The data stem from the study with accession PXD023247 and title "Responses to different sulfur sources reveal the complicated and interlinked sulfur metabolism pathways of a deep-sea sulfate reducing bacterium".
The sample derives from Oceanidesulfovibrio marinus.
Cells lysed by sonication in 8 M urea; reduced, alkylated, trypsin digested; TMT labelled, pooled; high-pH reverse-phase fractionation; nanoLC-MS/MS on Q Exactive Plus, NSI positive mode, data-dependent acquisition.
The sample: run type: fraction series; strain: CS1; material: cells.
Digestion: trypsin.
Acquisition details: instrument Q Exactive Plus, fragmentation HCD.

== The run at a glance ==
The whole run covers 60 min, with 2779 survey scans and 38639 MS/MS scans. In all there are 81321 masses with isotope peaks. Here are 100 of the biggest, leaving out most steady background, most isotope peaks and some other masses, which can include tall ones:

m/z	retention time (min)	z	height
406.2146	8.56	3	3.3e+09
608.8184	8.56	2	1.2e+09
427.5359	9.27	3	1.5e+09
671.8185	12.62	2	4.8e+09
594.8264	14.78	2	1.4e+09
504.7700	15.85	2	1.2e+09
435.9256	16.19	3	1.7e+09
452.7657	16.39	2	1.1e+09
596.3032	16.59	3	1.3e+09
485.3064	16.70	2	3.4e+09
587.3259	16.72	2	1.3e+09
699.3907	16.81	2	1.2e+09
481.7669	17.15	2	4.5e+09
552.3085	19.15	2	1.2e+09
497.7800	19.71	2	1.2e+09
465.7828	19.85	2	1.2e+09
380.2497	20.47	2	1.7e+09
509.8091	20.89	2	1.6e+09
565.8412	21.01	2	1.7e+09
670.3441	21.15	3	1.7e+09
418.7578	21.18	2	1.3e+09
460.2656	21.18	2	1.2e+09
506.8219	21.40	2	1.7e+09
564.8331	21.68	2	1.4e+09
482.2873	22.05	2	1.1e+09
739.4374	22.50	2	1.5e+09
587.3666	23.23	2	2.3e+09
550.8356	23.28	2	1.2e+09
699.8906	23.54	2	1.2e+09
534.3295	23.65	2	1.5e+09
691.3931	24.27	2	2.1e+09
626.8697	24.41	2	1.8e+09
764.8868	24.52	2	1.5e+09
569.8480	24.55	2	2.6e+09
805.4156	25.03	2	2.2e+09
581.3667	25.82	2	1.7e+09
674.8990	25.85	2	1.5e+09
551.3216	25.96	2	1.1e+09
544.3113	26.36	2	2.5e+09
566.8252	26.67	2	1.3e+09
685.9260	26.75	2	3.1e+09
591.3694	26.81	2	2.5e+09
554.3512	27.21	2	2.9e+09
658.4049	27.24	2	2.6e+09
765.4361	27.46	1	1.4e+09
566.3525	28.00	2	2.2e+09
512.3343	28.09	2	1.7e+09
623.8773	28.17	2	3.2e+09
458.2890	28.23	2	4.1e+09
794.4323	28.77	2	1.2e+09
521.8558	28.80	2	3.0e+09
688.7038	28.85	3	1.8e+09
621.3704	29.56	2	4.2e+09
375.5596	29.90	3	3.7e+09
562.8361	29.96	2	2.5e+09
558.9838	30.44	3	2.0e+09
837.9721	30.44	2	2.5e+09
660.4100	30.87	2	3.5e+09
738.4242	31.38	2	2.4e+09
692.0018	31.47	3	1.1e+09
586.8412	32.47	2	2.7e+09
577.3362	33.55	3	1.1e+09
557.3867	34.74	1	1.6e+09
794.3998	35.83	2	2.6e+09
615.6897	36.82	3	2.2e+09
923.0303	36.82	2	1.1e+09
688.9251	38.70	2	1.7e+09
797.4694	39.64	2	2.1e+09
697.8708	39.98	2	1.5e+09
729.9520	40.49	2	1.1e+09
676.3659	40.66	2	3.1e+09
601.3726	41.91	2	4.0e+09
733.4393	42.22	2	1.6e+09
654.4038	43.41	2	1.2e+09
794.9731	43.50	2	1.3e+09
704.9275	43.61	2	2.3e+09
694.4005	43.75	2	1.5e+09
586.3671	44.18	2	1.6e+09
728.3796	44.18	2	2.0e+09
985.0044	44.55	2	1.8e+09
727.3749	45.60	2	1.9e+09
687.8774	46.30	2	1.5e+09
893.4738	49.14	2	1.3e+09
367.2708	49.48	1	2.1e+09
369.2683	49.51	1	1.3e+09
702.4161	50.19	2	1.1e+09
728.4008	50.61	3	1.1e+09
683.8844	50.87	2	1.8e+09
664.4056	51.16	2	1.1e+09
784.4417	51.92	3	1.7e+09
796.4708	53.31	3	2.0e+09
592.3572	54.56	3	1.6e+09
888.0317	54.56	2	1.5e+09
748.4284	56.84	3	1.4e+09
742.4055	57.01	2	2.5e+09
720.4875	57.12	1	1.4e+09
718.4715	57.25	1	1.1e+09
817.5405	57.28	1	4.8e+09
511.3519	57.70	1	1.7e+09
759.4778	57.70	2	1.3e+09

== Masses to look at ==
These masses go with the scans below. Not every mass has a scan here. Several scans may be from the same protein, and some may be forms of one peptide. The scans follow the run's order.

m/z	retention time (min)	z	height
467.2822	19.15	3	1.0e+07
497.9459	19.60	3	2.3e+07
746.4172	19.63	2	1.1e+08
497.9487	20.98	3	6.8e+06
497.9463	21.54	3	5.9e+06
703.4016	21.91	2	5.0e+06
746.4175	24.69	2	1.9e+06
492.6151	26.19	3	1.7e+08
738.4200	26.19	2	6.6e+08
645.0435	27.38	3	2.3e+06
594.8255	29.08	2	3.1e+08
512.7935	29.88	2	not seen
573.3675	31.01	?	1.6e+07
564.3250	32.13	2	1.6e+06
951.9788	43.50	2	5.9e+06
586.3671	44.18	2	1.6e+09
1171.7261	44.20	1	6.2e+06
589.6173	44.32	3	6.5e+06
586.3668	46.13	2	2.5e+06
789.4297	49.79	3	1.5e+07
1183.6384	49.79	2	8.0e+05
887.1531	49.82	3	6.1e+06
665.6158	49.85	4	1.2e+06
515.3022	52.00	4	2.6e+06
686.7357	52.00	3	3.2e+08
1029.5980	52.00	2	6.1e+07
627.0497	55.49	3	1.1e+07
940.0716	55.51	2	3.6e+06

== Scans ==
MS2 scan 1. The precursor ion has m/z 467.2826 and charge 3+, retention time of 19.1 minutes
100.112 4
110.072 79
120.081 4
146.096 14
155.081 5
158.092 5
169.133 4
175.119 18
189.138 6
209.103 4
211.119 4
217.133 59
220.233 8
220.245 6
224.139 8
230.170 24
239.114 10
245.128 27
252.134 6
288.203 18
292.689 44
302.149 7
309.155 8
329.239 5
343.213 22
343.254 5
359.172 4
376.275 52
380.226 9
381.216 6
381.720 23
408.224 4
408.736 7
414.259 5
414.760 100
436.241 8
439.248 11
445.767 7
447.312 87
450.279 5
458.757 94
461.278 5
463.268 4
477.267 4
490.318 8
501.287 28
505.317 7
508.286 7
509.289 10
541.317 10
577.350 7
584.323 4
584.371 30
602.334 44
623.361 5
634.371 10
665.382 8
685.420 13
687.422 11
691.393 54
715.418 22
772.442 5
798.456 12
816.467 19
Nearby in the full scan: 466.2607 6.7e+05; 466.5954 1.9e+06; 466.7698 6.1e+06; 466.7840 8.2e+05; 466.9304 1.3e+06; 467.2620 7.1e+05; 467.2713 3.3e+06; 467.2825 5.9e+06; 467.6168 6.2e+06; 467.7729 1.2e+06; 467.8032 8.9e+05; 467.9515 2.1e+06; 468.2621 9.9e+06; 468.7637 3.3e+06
What it could be:
- [+229.1629]-VGDTITHAK[+229.1629], confident, 99%
Explained peaks: 447.31 (y2), 110.07 (imm H), 376.28 (y1), 292.69 (y3^2+), 602.33 (b4), 584.37 (y3), 501.29 (b3), 230.17 (intact tag), 343.21 (y4^2+), 715.42 (b5), 816.47 (b6), 685.42 (y4), 798.46 (b6-18), 687.42 (a5), 239.11 (internal TH), 450.28 (y6^2+), 461.28 (prec-18^3+), 329.24 (b1), 477.27 (b7^2+), 584.32 (b4-18), 211.12 (internal TH-28), 209.10 (internal HA)

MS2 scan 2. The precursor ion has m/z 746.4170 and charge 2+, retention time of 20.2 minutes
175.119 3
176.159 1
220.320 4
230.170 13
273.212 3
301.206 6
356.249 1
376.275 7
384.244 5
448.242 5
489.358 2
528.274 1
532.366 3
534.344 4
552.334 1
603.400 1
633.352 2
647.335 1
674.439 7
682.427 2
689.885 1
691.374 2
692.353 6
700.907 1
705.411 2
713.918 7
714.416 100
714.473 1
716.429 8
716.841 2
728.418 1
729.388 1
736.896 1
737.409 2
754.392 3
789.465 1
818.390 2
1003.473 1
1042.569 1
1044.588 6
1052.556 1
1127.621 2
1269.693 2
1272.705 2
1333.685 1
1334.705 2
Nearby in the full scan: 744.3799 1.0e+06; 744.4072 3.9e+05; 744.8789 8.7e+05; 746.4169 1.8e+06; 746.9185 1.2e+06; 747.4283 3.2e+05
What it could be:
- [+229.1629]-AM[+15.9949]PASDANLK[+229.1629], confident, 99%
Explained peaks: 714.42 (prec-64^2+), 230.17 (intact tag), 376.28 (y1), 674.44 (y4), 1044.59 (y8), 301.21 (b1), 448.24 (b2), 384.24 (b2-64), 754.39 (b6-64), 273.21 (a1), 818.39 (b6), 737.41 (prec-18^2+), 489.36 (y2), 1127.62 (y9-64), 789.47 (y5), 603.40 (y3), 1003.47 (b8), 552.33 (b4-64), 1052.56 (b9-64)

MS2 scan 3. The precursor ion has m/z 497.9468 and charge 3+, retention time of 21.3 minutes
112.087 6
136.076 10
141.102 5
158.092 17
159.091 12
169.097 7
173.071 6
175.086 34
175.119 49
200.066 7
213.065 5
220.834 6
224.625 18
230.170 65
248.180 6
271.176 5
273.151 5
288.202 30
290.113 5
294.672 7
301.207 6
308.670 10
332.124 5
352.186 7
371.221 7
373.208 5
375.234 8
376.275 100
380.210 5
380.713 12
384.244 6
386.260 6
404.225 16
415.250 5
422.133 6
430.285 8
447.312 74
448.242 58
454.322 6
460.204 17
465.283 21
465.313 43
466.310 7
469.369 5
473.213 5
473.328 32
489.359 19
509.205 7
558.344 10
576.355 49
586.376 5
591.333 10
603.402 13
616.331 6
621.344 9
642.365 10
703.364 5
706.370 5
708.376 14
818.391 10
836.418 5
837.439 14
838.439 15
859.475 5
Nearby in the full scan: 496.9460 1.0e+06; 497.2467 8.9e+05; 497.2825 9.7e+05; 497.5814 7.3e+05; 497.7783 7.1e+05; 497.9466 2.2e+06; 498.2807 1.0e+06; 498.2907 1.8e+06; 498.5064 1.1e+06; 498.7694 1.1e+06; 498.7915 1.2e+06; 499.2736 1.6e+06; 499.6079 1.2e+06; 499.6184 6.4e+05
Same neutral mass as scan 2, in a different charge state. Recurring here: that scan's b1, b2, b6, y1, y2 and y3.
What it could be:
- [+229.1629]-AM[+15.9949]PASDANLK[+229.1629], confident, 99%
Explained peaks: 376.28 (y1), 230.17 (intact tag), 448.24 (b2), 489.36 (y2), 603.40 (y3), 818.39 (b6), 301.21 (b1), 384.24 (b2-64), 616.33 (b4), 703.36 (b5), 586.38 (y3-17), 859.48 (y6-17)

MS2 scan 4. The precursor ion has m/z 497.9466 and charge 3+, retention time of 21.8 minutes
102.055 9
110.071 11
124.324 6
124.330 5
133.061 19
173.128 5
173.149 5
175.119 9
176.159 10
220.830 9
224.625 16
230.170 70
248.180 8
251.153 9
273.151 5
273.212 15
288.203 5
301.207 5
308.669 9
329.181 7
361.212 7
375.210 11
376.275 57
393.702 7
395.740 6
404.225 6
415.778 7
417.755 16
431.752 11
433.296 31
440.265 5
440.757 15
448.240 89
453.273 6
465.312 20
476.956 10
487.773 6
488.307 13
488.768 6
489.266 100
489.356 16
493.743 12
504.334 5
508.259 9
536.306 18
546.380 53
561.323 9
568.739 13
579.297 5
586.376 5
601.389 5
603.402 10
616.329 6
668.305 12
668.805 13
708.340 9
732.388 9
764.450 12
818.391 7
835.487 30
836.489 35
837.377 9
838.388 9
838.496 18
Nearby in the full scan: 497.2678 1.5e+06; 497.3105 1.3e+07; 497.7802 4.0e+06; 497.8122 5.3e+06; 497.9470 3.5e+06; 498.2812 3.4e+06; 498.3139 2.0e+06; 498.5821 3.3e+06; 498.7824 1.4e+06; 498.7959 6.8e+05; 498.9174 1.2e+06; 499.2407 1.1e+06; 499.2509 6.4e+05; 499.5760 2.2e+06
Same precursor as scan 3. Shared peaks include that scan's b1, b2, b4, b6, y1, y2 and y3.
What it could be:
- [+229.1629]-AM[+15.9949]PASDANLK[+229.1629], confident, 99%
Explained peaks: 448.24 (b2), 230.17 (intact tag), 376.28 (y1), 489.36 (y2), 273.21 (a1), 603.40 (y3), 818.39 (b6), 616.33 (b4), 301.21 (b1), 586.38 (y3-17)

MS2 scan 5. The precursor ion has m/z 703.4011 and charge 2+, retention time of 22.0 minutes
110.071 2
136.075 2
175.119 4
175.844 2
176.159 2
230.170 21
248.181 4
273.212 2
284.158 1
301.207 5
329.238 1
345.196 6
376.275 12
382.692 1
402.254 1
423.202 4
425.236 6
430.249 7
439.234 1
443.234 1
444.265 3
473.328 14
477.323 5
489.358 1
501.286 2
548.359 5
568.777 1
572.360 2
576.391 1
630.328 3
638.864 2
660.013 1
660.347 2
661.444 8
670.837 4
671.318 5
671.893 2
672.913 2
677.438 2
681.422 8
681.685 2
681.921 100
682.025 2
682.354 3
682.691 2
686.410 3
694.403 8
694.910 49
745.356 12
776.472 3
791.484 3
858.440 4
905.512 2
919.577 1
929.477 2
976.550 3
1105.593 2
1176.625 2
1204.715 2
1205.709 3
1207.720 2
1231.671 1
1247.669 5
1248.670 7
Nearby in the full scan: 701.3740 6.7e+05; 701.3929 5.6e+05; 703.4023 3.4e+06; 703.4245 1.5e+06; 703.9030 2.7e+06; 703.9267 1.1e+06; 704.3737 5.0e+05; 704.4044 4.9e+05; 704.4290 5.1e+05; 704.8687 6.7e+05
What it could be:
- [+229.1629]-AEAQ[+0.9840]DIATK[+229.1629], confident, 99%
Explained peaks: 230.17 (intact tag), 376.28 (y1), 745.36 (b5), 661.44 (y4), 430.25 (b2), 301.21 (b1), 548.36 (y3), 477.32 (y2), 858.44 (b6), 976.55 (y7), 776.47 (y5), 630.33 (b4), 501.29 (b3), 273.21 (a1), 929.48 (b7), 1105.59 (y8), 905.51 (y6), 402.25 (a2)

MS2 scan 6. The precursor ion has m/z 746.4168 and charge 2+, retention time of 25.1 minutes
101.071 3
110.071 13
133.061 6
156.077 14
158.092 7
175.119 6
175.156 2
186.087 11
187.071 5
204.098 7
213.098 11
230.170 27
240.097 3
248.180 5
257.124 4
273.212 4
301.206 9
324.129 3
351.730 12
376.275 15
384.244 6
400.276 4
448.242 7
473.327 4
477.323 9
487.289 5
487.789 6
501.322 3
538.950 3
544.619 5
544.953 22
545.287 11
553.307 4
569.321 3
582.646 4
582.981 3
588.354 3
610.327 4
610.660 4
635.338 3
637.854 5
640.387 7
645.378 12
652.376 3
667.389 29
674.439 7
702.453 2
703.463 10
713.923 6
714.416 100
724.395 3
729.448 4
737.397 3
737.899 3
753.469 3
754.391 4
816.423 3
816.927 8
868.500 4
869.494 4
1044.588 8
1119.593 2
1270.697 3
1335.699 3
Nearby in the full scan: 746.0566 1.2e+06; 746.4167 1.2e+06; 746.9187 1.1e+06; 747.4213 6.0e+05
The same precursor as scan 2, but 5 min later. The peaks in common include scan 2's b1, b2, y1, y4 and y8.
What it could be:
- [+229.1629]-AM[+15.9949]PASDANLK[+229.1629], leaning, 70%
- another sequence or form, doubtful, 30%
Explained peaks: 714.42 (prec-64^2+), 230.17 (intact tag), 376.28 (y1), 301.21 (b1), 1044.59 (y8), 448.24 (b2), 674.44 (y4), 384.24 (b2-64), 273.21 (a1), 754.39 (b6-64), 737.90 (prec-17^2+)

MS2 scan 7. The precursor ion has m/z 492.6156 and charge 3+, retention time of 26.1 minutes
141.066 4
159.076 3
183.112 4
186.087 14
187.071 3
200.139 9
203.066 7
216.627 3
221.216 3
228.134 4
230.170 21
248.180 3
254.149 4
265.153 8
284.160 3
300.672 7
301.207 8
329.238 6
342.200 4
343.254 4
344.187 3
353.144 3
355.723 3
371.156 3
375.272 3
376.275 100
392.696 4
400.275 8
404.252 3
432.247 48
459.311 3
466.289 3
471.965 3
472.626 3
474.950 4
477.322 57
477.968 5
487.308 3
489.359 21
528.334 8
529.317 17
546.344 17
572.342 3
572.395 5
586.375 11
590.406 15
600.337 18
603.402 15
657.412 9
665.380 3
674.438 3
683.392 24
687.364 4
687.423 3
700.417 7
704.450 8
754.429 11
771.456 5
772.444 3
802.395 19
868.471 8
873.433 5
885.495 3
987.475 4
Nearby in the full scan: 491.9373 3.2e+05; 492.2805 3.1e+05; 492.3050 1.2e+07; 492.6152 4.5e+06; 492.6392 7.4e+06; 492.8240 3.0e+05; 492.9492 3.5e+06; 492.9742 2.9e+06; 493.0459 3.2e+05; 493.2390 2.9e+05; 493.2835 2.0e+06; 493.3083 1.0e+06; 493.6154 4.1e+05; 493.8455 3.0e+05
Against scan 4, this peptide measures about 15.99 Da lighter. Recurring here: that scan's b1, y1, y2 and y3. Shifted by that mass: that scan's b2 to 432.25, b4 to 600.34, b6 to 802.40.
What it could be:
- [+229.1629]-AMPASDANLK[+229.1629], confident, 99%
Explained peaks: 376.28 (y1), 432.25 (b2), 230.17 (intact tag), 489.36 (y2), 802.40 (b6), 600.34 (b4), 603.40 (y3), 186.09 (internal AN), 586.38 (y3-17), 200.14 (internal NL-28), 657.41 (y4-17), 301.21 (b1), 203.07 (internal SD), 771.46 (y5-18), 873.43 (b7), 228.13 (internal NL), 687.36 (b5), 141.07 (internal AS-18), 987.48 (b8), 159.08 (internal AS), 371.16 (internal PASD), 404.25 (a2), 572.34 (a4), 772.44 (y5-17), 187.07 (internal DA), 674.44 (y4)

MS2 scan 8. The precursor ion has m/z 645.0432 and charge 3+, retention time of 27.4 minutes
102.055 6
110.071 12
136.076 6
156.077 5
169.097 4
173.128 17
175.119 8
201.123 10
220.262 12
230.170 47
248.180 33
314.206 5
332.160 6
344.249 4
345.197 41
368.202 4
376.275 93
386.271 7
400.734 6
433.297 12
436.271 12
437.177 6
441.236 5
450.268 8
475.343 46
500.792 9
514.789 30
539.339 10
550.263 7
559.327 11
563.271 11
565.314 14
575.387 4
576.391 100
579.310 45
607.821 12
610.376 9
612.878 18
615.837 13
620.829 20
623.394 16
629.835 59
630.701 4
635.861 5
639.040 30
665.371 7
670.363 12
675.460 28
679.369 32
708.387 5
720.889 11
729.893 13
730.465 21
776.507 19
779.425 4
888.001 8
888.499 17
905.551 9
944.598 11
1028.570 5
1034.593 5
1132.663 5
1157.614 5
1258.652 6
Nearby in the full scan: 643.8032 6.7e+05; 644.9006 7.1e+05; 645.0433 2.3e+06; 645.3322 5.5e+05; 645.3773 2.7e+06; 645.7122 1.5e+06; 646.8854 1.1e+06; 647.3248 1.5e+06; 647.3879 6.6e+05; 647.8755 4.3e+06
What it could be:
- [+229.1629]-RPYPGVEETVTVK[+229.1629], confident, 99%
Explained peaks: 576.39 (y3), 376.28 (y1), 629.84 (b9^2+), 230.17 (intact tag), 475.34 (y2), 579.31 (b8^2+), 679.37 (b10^2+), 514.79 (b7^2+), 639.04 (prec-18^3+), 675.46 (y4), 620.83 (b9-18^2+), 776.51 (y5), 173.13 (internal TV-28), 729.89 (b11^2+), 670.36 (b10-18^2+), 720.89 (b11-18^2+), 201.12 (internal TV), 905.55 (y6), 450.27 (b6^2+), 386.27 (b1), 136.08 (imm Y), 1258.65 (b9), 400.73 (b5^2+), 102.06 (imm E), 1157.61 (b8), 1028.57 (b7), 635.86 (y10-17^2+), 1034.59 (y7), 779.43 (b12^2+)

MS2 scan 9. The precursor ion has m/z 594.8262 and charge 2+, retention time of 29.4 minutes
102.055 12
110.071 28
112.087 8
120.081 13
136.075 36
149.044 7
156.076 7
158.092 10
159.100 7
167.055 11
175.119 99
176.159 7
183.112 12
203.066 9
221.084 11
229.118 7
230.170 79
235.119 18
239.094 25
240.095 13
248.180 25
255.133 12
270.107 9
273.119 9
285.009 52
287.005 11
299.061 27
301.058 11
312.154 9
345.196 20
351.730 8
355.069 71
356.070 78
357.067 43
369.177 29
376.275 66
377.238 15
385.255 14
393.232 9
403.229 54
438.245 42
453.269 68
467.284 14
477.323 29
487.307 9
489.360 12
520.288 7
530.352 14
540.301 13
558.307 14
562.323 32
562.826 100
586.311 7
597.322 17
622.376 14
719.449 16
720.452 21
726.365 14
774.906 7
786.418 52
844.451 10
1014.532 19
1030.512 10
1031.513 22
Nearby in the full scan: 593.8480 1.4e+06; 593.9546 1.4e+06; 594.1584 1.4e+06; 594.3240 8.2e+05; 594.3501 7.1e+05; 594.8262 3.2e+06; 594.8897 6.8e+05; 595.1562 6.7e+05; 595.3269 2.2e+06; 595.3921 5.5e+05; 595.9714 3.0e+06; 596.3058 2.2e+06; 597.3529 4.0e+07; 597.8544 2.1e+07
What it could be:
- [+229.1629]-DVNLDLDR, fairly confident, 90%
Explained peaks: 175.12 (y1), 230.17 (intact tag), 403.23 (y3), 786.42 (b5), 345.20 (b1), 1014.53 (b7), 558.31 (b3), 540.30 (b3-18), 158.09 (y1-17), 844.45 (y7), 273.12 (y2-17), 112.09 (imm R-17), 586.31 (prec-17^2+)

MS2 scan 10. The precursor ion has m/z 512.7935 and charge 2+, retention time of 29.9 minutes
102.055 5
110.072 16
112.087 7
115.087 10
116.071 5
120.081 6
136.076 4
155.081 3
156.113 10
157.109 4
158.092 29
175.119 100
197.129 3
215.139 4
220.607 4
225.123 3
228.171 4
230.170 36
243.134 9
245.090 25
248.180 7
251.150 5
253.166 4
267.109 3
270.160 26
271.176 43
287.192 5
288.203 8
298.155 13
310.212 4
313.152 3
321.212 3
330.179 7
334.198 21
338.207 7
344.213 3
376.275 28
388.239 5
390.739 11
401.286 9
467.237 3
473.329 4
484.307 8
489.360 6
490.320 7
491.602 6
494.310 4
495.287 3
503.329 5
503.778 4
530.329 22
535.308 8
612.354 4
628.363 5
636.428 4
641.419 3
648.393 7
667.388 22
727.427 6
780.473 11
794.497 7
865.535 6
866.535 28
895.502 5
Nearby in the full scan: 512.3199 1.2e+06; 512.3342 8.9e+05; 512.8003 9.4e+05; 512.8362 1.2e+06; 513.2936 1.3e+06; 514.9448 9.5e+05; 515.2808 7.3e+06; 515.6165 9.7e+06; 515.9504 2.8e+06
What it could be: no peptide assigned

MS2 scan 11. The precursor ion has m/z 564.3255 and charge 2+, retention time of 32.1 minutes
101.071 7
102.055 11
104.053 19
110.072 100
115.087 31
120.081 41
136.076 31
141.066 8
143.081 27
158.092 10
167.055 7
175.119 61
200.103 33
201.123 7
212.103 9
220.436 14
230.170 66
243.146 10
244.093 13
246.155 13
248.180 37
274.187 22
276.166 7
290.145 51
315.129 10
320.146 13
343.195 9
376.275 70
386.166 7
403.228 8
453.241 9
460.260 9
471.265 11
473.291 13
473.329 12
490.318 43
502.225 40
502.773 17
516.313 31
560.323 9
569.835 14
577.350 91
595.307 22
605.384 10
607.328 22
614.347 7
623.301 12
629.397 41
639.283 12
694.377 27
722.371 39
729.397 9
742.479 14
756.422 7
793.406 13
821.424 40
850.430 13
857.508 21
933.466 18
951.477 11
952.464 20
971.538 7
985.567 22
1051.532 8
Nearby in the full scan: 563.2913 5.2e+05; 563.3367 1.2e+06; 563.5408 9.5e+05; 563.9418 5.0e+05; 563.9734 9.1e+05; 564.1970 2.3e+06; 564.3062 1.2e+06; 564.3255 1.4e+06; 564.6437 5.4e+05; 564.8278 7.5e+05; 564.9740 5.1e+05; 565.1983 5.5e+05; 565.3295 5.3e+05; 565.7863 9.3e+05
What it could be:
- AAGADIIIEVR, confident, 99%
Explained peaks: 175.12 (y1), 629.40 (y5), 200.10 (b3), 516.31 (y4), 115.09 (a2), 143.08 (b2), 274.19 (y2), 985.57 (y9), 857.51 (y7), 742.48 (y6), 244.09 (internal GAD), 102.06 (imm E), 158.09 (y1-17), 315.13 (internal AGAD), 403.23 (y3), 386.17 (b5)

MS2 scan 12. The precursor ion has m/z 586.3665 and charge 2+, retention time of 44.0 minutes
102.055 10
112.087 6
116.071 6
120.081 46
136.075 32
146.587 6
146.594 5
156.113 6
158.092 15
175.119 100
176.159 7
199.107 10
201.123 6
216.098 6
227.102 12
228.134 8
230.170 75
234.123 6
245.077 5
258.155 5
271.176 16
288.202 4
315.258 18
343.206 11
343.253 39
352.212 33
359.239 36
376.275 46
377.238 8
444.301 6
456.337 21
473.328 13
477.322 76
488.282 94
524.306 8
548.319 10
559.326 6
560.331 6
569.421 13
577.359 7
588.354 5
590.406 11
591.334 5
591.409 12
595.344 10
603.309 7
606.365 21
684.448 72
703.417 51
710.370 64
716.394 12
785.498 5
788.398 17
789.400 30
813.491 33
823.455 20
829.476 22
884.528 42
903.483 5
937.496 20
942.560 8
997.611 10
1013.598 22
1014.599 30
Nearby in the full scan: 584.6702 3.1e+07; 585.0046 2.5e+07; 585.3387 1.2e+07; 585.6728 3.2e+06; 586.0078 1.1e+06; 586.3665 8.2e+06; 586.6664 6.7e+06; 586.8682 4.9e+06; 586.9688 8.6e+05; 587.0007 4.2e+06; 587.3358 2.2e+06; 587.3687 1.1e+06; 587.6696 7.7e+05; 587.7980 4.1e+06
What it could be:
- [+229.1629]-LLLDEAIR, confident, 99%
Explained peaks: 175.12 (y1), 488.28 (y4), 230.17 (intact tag), 684.45 (b4), 884.53 (b6), 343.25 (b1), 359.24 (y3), 813.49 (b5), 829.48 (y7), 456.34 (b2), 315.26 (a1), 271.18 (y2-17), 158.09 (y1-17), 569.42 (b3), 716.39 (y6), 997.61 (b7), 102.06 (imm E), 577.36 (prec-18^2+), 603.31 (y5), 112.09 (imm R-17), 785.50 (a5), 245.08 (internal DE), 288.20 (y2)

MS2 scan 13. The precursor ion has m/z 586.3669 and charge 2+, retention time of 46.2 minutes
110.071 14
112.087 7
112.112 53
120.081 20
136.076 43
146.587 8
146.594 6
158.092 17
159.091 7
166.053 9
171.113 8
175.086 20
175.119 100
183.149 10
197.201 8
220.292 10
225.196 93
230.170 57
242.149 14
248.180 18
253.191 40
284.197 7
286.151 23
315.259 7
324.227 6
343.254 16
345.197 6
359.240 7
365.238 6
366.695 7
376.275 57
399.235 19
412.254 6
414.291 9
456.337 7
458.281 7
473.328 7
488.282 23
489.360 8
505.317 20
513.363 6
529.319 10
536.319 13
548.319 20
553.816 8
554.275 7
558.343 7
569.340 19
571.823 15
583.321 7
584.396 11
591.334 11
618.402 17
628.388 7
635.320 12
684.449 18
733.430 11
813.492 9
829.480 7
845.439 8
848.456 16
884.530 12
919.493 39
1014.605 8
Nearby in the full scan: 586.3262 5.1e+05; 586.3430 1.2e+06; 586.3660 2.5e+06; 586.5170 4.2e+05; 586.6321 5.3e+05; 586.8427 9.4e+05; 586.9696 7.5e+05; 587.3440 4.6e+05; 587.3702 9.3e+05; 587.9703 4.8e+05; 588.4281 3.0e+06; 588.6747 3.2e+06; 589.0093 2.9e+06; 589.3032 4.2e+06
The same precursor as scan 12, but 2 min later. Shared peaks include that scan's b2, b4, b5, b6, y1, y3, y4 and y7.
What it could be:
- [+229.1629]-LLLDEAIR, confident, 99%
Explained peaks: 175.12 (y1), 230.17 (intact tag), 488.28 (y4), 684.45 (b4), 158.09 (y1-17), 343.25 (b1), 884.53 (b6), 813.49 (b5), 315.26 (a1), 359.24 (y3), 829.48 (y7), 456.34 (b2), 112.09 (imm R-17)

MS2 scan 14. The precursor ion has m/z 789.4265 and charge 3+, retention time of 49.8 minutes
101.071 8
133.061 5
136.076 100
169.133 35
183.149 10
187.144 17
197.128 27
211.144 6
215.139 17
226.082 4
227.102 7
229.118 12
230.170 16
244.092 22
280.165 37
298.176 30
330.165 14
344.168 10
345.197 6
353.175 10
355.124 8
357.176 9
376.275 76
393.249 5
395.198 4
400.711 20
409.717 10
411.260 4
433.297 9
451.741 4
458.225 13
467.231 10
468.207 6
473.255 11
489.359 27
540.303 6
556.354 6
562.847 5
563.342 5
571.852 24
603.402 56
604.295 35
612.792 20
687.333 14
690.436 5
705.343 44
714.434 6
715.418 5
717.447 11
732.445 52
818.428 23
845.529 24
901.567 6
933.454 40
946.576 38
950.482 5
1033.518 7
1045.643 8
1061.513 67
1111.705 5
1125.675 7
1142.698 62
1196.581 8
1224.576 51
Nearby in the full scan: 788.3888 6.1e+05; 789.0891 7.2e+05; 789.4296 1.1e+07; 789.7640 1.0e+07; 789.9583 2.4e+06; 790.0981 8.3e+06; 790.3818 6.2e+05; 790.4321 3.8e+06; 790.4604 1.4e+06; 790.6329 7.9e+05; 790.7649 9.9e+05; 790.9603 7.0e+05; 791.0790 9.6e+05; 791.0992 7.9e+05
What it could be:
- [+229.1629]-DGAMTLDQYPVTLENLK[+229.1629], confident, 99%
Explained peaks: 136.08 (imm Y), 376.28 (y1), 1061.51 (b8), 1142.70 (y8), 603.40 (y3), 732.45 (y4), 1224.58 (b9), 705.34 (b5), 933.45 (b7), 946.58 (y6), 280.17 (internal PVT-18), 169.13 (internal PV-28), 604.30 (b4), 298.18 (internal PVT), 489.36 (y2), 197.13 (internal PV), 845.53 (y5), 571.85 (y8^2+), 818.43 (b6), 244.09 (internal DQ), 187.14 (internal TL-28), 215.14 (internal TL), 230.17 (intact tag), 687.33 (b5-18), 330.17 (internal TLD), 458.23 (internal TLDQ), 229.12 (internal LD), 473.26 (b3), 357.18 (internal LDQ), 1196.58 (a9), 101.07 (imm Q), 1045.64 (y7), 1125.68 (y8-17), 1033.52 (a8), 540.30 (internal PVTLE), 714.43 (y4-18), 345.20 (b1), 563.34 (y8-17^2+), 715.42 (y4-17), 562.85 (y8-18^2+), 411.26 (internal PVTL)

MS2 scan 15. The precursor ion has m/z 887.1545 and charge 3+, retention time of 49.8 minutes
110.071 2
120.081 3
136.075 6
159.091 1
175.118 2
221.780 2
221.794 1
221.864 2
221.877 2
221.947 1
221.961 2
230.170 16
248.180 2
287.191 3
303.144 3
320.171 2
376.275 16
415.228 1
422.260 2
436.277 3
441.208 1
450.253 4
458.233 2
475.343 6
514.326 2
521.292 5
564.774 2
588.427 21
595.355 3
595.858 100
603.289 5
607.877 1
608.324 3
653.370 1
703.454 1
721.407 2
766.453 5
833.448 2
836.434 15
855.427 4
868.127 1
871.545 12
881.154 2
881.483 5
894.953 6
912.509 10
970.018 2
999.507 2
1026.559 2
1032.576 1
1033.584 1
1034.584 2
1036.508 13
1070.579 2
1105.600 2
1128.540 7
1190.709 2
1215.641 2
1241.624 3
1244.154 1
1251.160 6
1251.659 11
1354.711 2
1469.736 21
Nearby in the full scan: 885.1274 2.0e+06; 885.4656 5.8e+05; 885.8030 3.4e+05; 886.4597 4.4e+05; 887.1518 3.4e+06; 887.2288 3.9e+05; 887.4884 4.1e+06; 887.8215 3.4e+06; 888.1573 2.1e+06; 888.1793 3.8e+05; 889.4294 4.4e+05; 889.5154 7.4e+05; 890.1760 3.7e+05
What it could be:
- [+229.1629]-GYASLDYEIIDYRPADLVK[+229.1629], confident, 99%
Explained peaks: 595.86 (y8^2+), 588.43 (y3), 1469.74 (b11), 376.28 (y1), 230.17 (intact tag), 836.43 (b6), 1036.51 (b16^2+), 871.55 (y6), 912.51 (y13^2+), 1128.54 (b8), 136.08 (imm Y), 475.34 (y2), 894.95 (b13^2+), 881.48 (prec-17^3+), 521.29 (b3), 766.45 (y11^2+), 450.25 (b2), 287.19 (b1), 1241.62 (b9), 608.32 (b4), 436.28 (y6^2+), 514.33 (y7^2+), 320.17 (internal YR), 881.15 (prec-18^3+), 721.41 (b5), 1190.71 (y8), 1354.71 (b10), 422.26 (a2), 1026.56 (y15^2+), 1105.60 (y17^2+), 970.02 (y14^2+), 653.37 (y9^2+), 703.45 (y4)

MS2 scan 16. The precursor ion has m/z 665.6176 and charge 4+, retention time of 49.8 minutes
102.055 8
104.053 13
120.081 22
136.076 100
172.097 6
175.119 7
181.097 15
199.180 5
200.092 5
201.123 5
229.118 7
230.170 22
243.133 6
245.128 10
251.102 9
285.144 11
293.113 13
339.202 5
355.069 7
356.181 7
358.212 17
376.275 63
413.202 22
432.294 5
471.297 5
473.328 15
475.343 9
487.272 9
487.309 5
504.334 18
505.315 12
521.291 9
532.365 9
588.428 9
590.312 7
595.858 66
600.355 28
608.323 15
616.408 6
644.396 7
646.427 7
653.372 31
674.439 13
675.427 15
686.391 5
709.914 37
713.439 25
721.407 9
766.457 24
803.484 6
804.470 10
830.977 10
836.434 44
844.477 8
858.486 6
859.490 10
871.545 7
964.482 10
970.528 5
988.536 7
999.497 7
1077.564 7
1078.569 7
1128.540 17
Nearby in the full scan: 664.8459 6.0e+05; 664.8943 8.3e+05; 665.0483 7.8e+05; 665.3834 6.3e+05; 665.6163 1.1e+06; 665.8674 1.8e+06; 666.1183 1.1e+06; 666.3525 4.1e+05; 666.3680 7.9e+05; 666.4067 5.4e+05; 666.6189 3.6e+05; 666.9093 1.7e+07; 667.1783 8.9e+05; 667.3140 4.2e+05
Same neutral mass as scan 15, at another charge and at about the same time. Shared peaks include scan 15's b8, y1, y2, y3, y6, y8^2+, y9^2+ and y11^2+.
What it could be:
- [+229.1629]-GYASLDYEIIDYRPADLVK[+229.1629], confident, 99%
Explained peaks: 136.08 (imm Y), 595.86 (y8^2+), 376.28 (y1), 836.43 (b6), 709.91 (y10^2+), 653.37 (y9^2+), 766.46 (y11^2+), 230.17 (intact tag), 1128.54 (b8), 608.32 (b4), 293.11 (internal YE), 830.98 (y12^2+), 721.41 (b5), 588.43 (y3), 475.34 (y2), 521.29 (b3), 102.06 (imm E), 229.12 (internal LD), 590.31 (b4-18), 871.55 (y6), 999.50 (b7), 243.13 (internal EI), 201.12 (internal SL)

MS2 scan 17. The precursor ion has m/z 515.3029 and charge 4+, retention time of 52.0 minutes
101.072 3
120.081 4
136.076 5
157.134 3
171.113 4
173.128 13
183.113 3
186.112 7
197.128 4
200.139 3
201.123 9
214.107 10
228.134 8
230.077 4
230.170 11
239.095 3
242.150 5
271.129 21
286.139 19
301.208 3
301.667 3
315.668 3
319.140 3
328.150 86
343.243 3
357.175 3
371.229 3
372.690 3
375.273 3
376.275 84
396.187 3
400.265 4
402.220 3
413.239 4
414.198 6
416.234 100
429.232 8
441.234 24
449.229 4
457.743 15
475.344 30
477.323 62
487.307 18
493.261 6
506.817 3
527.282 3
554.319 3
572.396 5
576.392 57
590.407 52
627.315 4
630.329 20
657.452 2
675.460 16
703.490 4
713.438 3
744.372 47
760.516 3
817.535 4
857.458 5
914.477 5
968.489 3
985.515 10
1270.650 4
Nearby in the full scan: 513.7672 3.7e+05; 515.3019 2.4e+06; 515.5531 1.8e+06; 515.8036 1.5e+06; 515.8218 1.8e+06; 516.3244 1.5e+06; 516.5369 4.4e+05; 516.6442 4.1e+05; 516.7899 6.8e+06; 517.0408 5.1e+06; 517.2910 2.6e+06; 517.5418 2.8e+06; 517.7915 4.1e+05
What it could be:
- [+229.1629]-ADVDNLGALGDIVTVK[+229.1629], confident, 99%
Explained peaks: 416.23 (b2), 376.28 (y1), 576.39 (y3), 744.37 (b5), 475.34 (y2), 630.33 (b4), 286.14 (internal LGD), 487.31 (a3), 675.46 (y4), 173.13 (internal VT-28), 230.17 (intact tag), 985.52 (b8), 201.12 (internal VT), 228.13 (internal NL), 429.23 (internal DIVT), 914.48 (b7), 242.15 (internal LGA), 857.46 (b6), 171.11 (internal LG), 1270.65 (b11), 230.08 (internal DN), 200.14 (internal NL-28), 357.18 (internal ALGD), 968.49 (b8-17), 183.11 (internal VT-18), 301.21 (b1), 657.45 (y4-18)

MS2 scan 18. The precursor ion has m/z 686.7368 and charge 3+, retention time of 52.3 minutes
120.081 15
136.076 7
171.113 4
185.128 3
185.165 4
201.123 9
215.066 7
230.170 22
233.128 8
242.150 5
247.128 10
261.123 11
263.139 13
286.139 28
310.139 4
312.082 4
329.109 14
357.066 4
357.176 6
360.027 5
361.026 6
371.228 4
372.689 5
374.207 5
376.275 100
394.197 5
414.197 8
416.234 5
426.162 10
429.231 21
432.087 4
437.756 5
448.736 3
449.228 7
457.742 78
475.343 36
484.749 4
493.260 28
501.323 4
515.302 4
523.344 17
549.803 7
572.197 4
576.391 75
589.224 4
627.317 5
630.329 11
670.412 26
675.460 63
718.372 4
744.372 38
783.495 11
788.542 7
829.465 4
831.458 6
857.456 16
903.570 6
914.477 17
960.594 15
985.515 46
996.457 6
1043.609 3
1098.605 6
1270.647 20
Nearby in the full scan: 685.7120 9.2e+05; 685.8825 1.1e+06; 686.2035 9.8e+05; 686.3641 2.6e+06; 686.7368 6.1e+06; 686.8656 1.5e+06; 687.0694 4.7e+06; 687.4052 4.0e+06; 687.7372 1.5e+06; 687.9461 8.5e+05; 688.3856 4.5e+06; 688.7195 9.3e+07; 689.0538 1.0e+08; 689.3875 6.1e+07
The same neutral mass as scan 17, in a different charge state and at about the same time. The peaks in common include that scan's b6, b7, b8, b11, y1, y2, y3 and y4.
What it could be:
- [+229.1629]-ADVDNLGALGDIVTVK[+229.1629], confident, 99%
Explained peaks: 376.28 (y1), 576.39 (y3), 675.46 (y4), 985.52 (b8), 744.37 (b5), 475.34 (y2), 286.14 (internal LGD), 230.17 (intact tag), 429.23 (internal DIVT), 1270.65 (b11), 914.48 (b7), 857.46 (b6), 960.59 (y7), 630.33 (b4), 201.12 (internal VT), 788.54 (y5), 1098.61 (b9), 903.57 (y6), 357.18 (internal ALGD), 416.23 (b2), 242.15 (internal LGA), 515.30 (b3), 171.11 (internal LG), 829.47 (a6), 185.13 (internal AL)

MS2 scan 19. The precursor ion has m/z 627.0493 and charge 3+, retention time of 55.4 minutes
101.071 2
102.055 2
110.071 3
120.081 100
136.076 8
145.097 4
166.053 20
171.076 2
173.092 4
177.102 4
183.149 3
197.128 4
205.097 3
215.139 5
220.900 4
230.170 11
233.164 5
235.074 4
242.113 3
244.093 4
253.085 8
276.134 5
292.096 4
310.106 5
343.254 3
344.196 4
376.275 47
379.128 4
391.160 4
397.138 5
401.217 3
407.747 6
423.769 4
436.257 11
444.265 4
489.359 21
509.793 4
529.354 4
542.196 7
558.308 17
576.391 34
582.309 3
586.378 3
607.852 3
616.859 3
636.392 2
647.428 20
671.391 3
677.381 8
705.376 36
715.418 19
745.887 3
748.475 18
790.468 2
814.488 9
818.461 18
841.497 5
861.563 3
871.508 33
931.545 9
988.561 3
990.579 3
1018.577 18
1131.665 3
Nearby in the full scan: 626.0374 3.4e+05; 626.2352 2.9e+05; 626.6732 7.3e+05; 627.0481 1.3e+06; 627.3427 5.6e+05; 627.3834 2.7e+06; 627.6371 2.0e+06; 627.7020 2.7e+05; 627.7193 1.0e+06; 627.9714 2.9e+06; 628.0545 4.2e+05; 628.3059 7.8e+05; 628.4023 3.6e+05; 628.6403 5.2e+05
What it could be:
- [+229.1629]-LSVGEVGFLTASIK[+229.1629], confident, 99%
Explained peaks: 120.08 (imm F), 376.28 (y1), 576.39 (y3), 871.51 (b7), 489.36 (y2), 647.43 (y4), 715.42 (b5), 748.48 (y5), 1018.58 (b8), 230.17 (intact tag), 814.49 (b6), 215.14 (internal LT), 177.10 (internal GF-28), 197.13 (internal LT-18), 145.10 (internal TA-28), 529.35 (b3), 173.09 (internal TA), 1131.67 (b9), 990.58 (a8), 861.56 (y6), 586.38 (b4), 205.10 (internal GF), 343.25 (b1), 102.06 (imm E)

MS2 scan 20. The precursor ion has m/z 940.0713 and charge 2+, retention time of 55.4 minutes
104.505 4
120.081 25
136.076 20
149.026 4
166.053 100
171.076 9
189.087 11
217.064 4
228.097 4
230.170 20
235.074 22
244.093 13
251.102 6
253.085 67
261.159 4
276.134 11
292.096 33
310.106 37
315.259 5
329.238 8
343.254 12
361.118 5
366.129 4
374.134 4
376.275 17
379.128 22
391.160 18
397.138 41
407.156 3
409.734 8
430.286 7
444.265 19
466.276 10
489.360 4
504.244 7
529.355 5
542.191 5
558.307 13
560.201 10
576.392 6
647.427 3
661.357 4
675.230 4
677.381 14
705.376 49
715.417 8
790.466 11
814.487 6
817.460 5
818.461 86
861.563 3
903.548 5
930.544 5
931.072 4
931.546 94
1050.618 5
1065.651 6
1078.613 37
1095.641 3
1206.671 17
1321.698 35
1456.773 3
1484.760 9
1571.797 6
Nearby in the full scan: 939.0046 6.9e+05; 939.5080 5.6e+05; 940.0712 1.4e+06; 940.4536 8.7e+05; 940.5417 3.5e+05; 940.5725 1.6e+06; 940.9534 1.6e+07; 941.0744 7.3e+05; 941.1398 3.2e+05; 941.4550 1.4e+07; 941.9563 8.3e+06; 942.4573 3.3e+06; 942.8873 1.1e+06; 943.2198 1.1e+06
Same neutral mass as scan 19, at another charge and at about the same time. Recurring here: scan 19's b3, b5, b6, y1, y2, y3, y4 and y6.
What it could be:
- [+229.1629]-LSVGEVGFLTASIK[+229.1629], confident, 99%
Explained peaks: 120.08 (imm F), 230.17 (intact tag), 376.28 (y1), 343.25 (b1), 715.42 (b5), 430.29 (b2), 814.49 (b6), 1065.65 (y8), 576.39 (y3), 529.36 (b3), 315.26 (a1), 489.36 (y2), 931.07 (prec-18^2+), 647.43 (y4), 861.56 (y6)

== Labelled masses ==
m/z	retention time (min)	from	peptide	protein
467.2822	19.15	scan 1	[+229.1629]-VGDTITHAK[+229.1629]	lepA
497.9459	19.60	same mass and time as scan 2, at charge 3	[+229.1629]-AM[+15.9949]PASDANLK[+229.1629]	rplI
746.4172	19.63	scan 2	[+229.1629]-AM[+15.9949]PASDANLK[+229.1629]	rplI
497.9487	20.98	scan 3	[+229.1629]-AM[+15.9949]PASDANLK[+229.1629]	rplI
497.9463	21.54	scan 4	[+229.1629]-AM[+15.9949]PASDANLK[+229.1629]	rplI
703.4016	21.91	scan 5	[+229.1629]-AEAQ[+0.9840]DIATK[+229.1629]	rplI
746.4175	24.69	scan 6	[+229.1629]-AM[+15.9949]PASDANLK[+229.1629] (uncertain)	rplI, if the peptide is right
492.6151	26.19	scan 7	[+229.1629]-AMPASDANLK[+229.1629]	rplI
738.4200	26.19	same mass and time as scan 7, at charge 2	[+229.1629]-AMPASDANLK[+229.1629]	rplI
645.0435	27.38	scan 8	[+229.1629]-RPYPGVEETVTVK[+229.1629]	rplI
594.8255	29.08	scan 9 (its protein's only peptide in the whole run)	[+229.1629]-DVNLDLDR	Uncharacterized protein (A0A6P1ZDQ9) (rests on one peptide)
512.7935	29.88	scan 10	unassigned	-
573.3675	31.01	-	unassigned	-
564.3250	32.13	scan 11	AAGADIIIEVR	rplI
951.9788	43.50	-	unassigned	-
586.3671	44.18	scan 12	[+229.1629]-LLLDEAIR	rplI
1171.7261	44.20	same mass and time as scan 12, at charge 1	[+229.1629]-LLLDEAIR	rplI
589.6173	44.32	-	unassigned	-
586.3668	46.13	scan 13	[+229.1629]-LLLDEAIR	rplI
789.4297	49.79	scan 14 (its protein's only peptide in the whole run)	[+229.1629]-DGAMTLDQYPVTLENLK[+229.1629]	ExbD/TolR family protein (A0ABX6NJ95) (rests on one peptide)
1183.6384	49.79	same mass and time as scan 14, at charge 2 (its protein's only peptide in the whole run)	[+229.1629]-DGAMTLDQYPVTLENLK[+229.1629]	ExbD/TolR family protein (A0ABX6NJ95) (rests on one peptide)
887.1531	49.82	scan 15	[+229.1629]-GYASLDYEIIDYRPADLVK[+229.1629]	lepA
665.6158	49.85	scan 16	[+229.1629]-GYASLDYEIIDYRPADLVK[+229.1629]	lepA
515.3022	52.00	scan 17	[+229.1629]-ADVDNLGALGDIVTVK[+229.1629]	rplI
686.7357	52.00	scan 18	[+229.1629]-ADVDNLGALGDIVTVK[+229.1629]	rplI
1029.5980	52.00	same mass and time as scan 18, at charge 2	[+229.1629]-ADVDNLGALGDIVTVK[+229.1629]	rplI
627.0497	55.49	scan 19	[+229.1629]-LSVGEVGFLTASIK[+229.1629]	lepA
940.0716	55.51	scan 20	[+229.1629]-LSVGEVGFLTASIK[+229.1629]	lepA

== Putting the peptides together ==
- Scans 1, 15, 16, 19 and 20: 3 peptides of Elongation factor 4 (lepA, A0A6P1ZBW1). These scans cover residues 253-266, 273-281 and 468-486 of its 601 residues.
- Scans 2, 3, 4, 5, 7, 8, 11, 12, 13, 17 and 18: 6 peptides of Large ribosomal subunit protein bL9 (rplI, A0ABX6NK14). These scans cover residues 7-22, 36-45, 63-82, 118-125 and 135-147 of its 216 residues. Scan 6 may belong here too.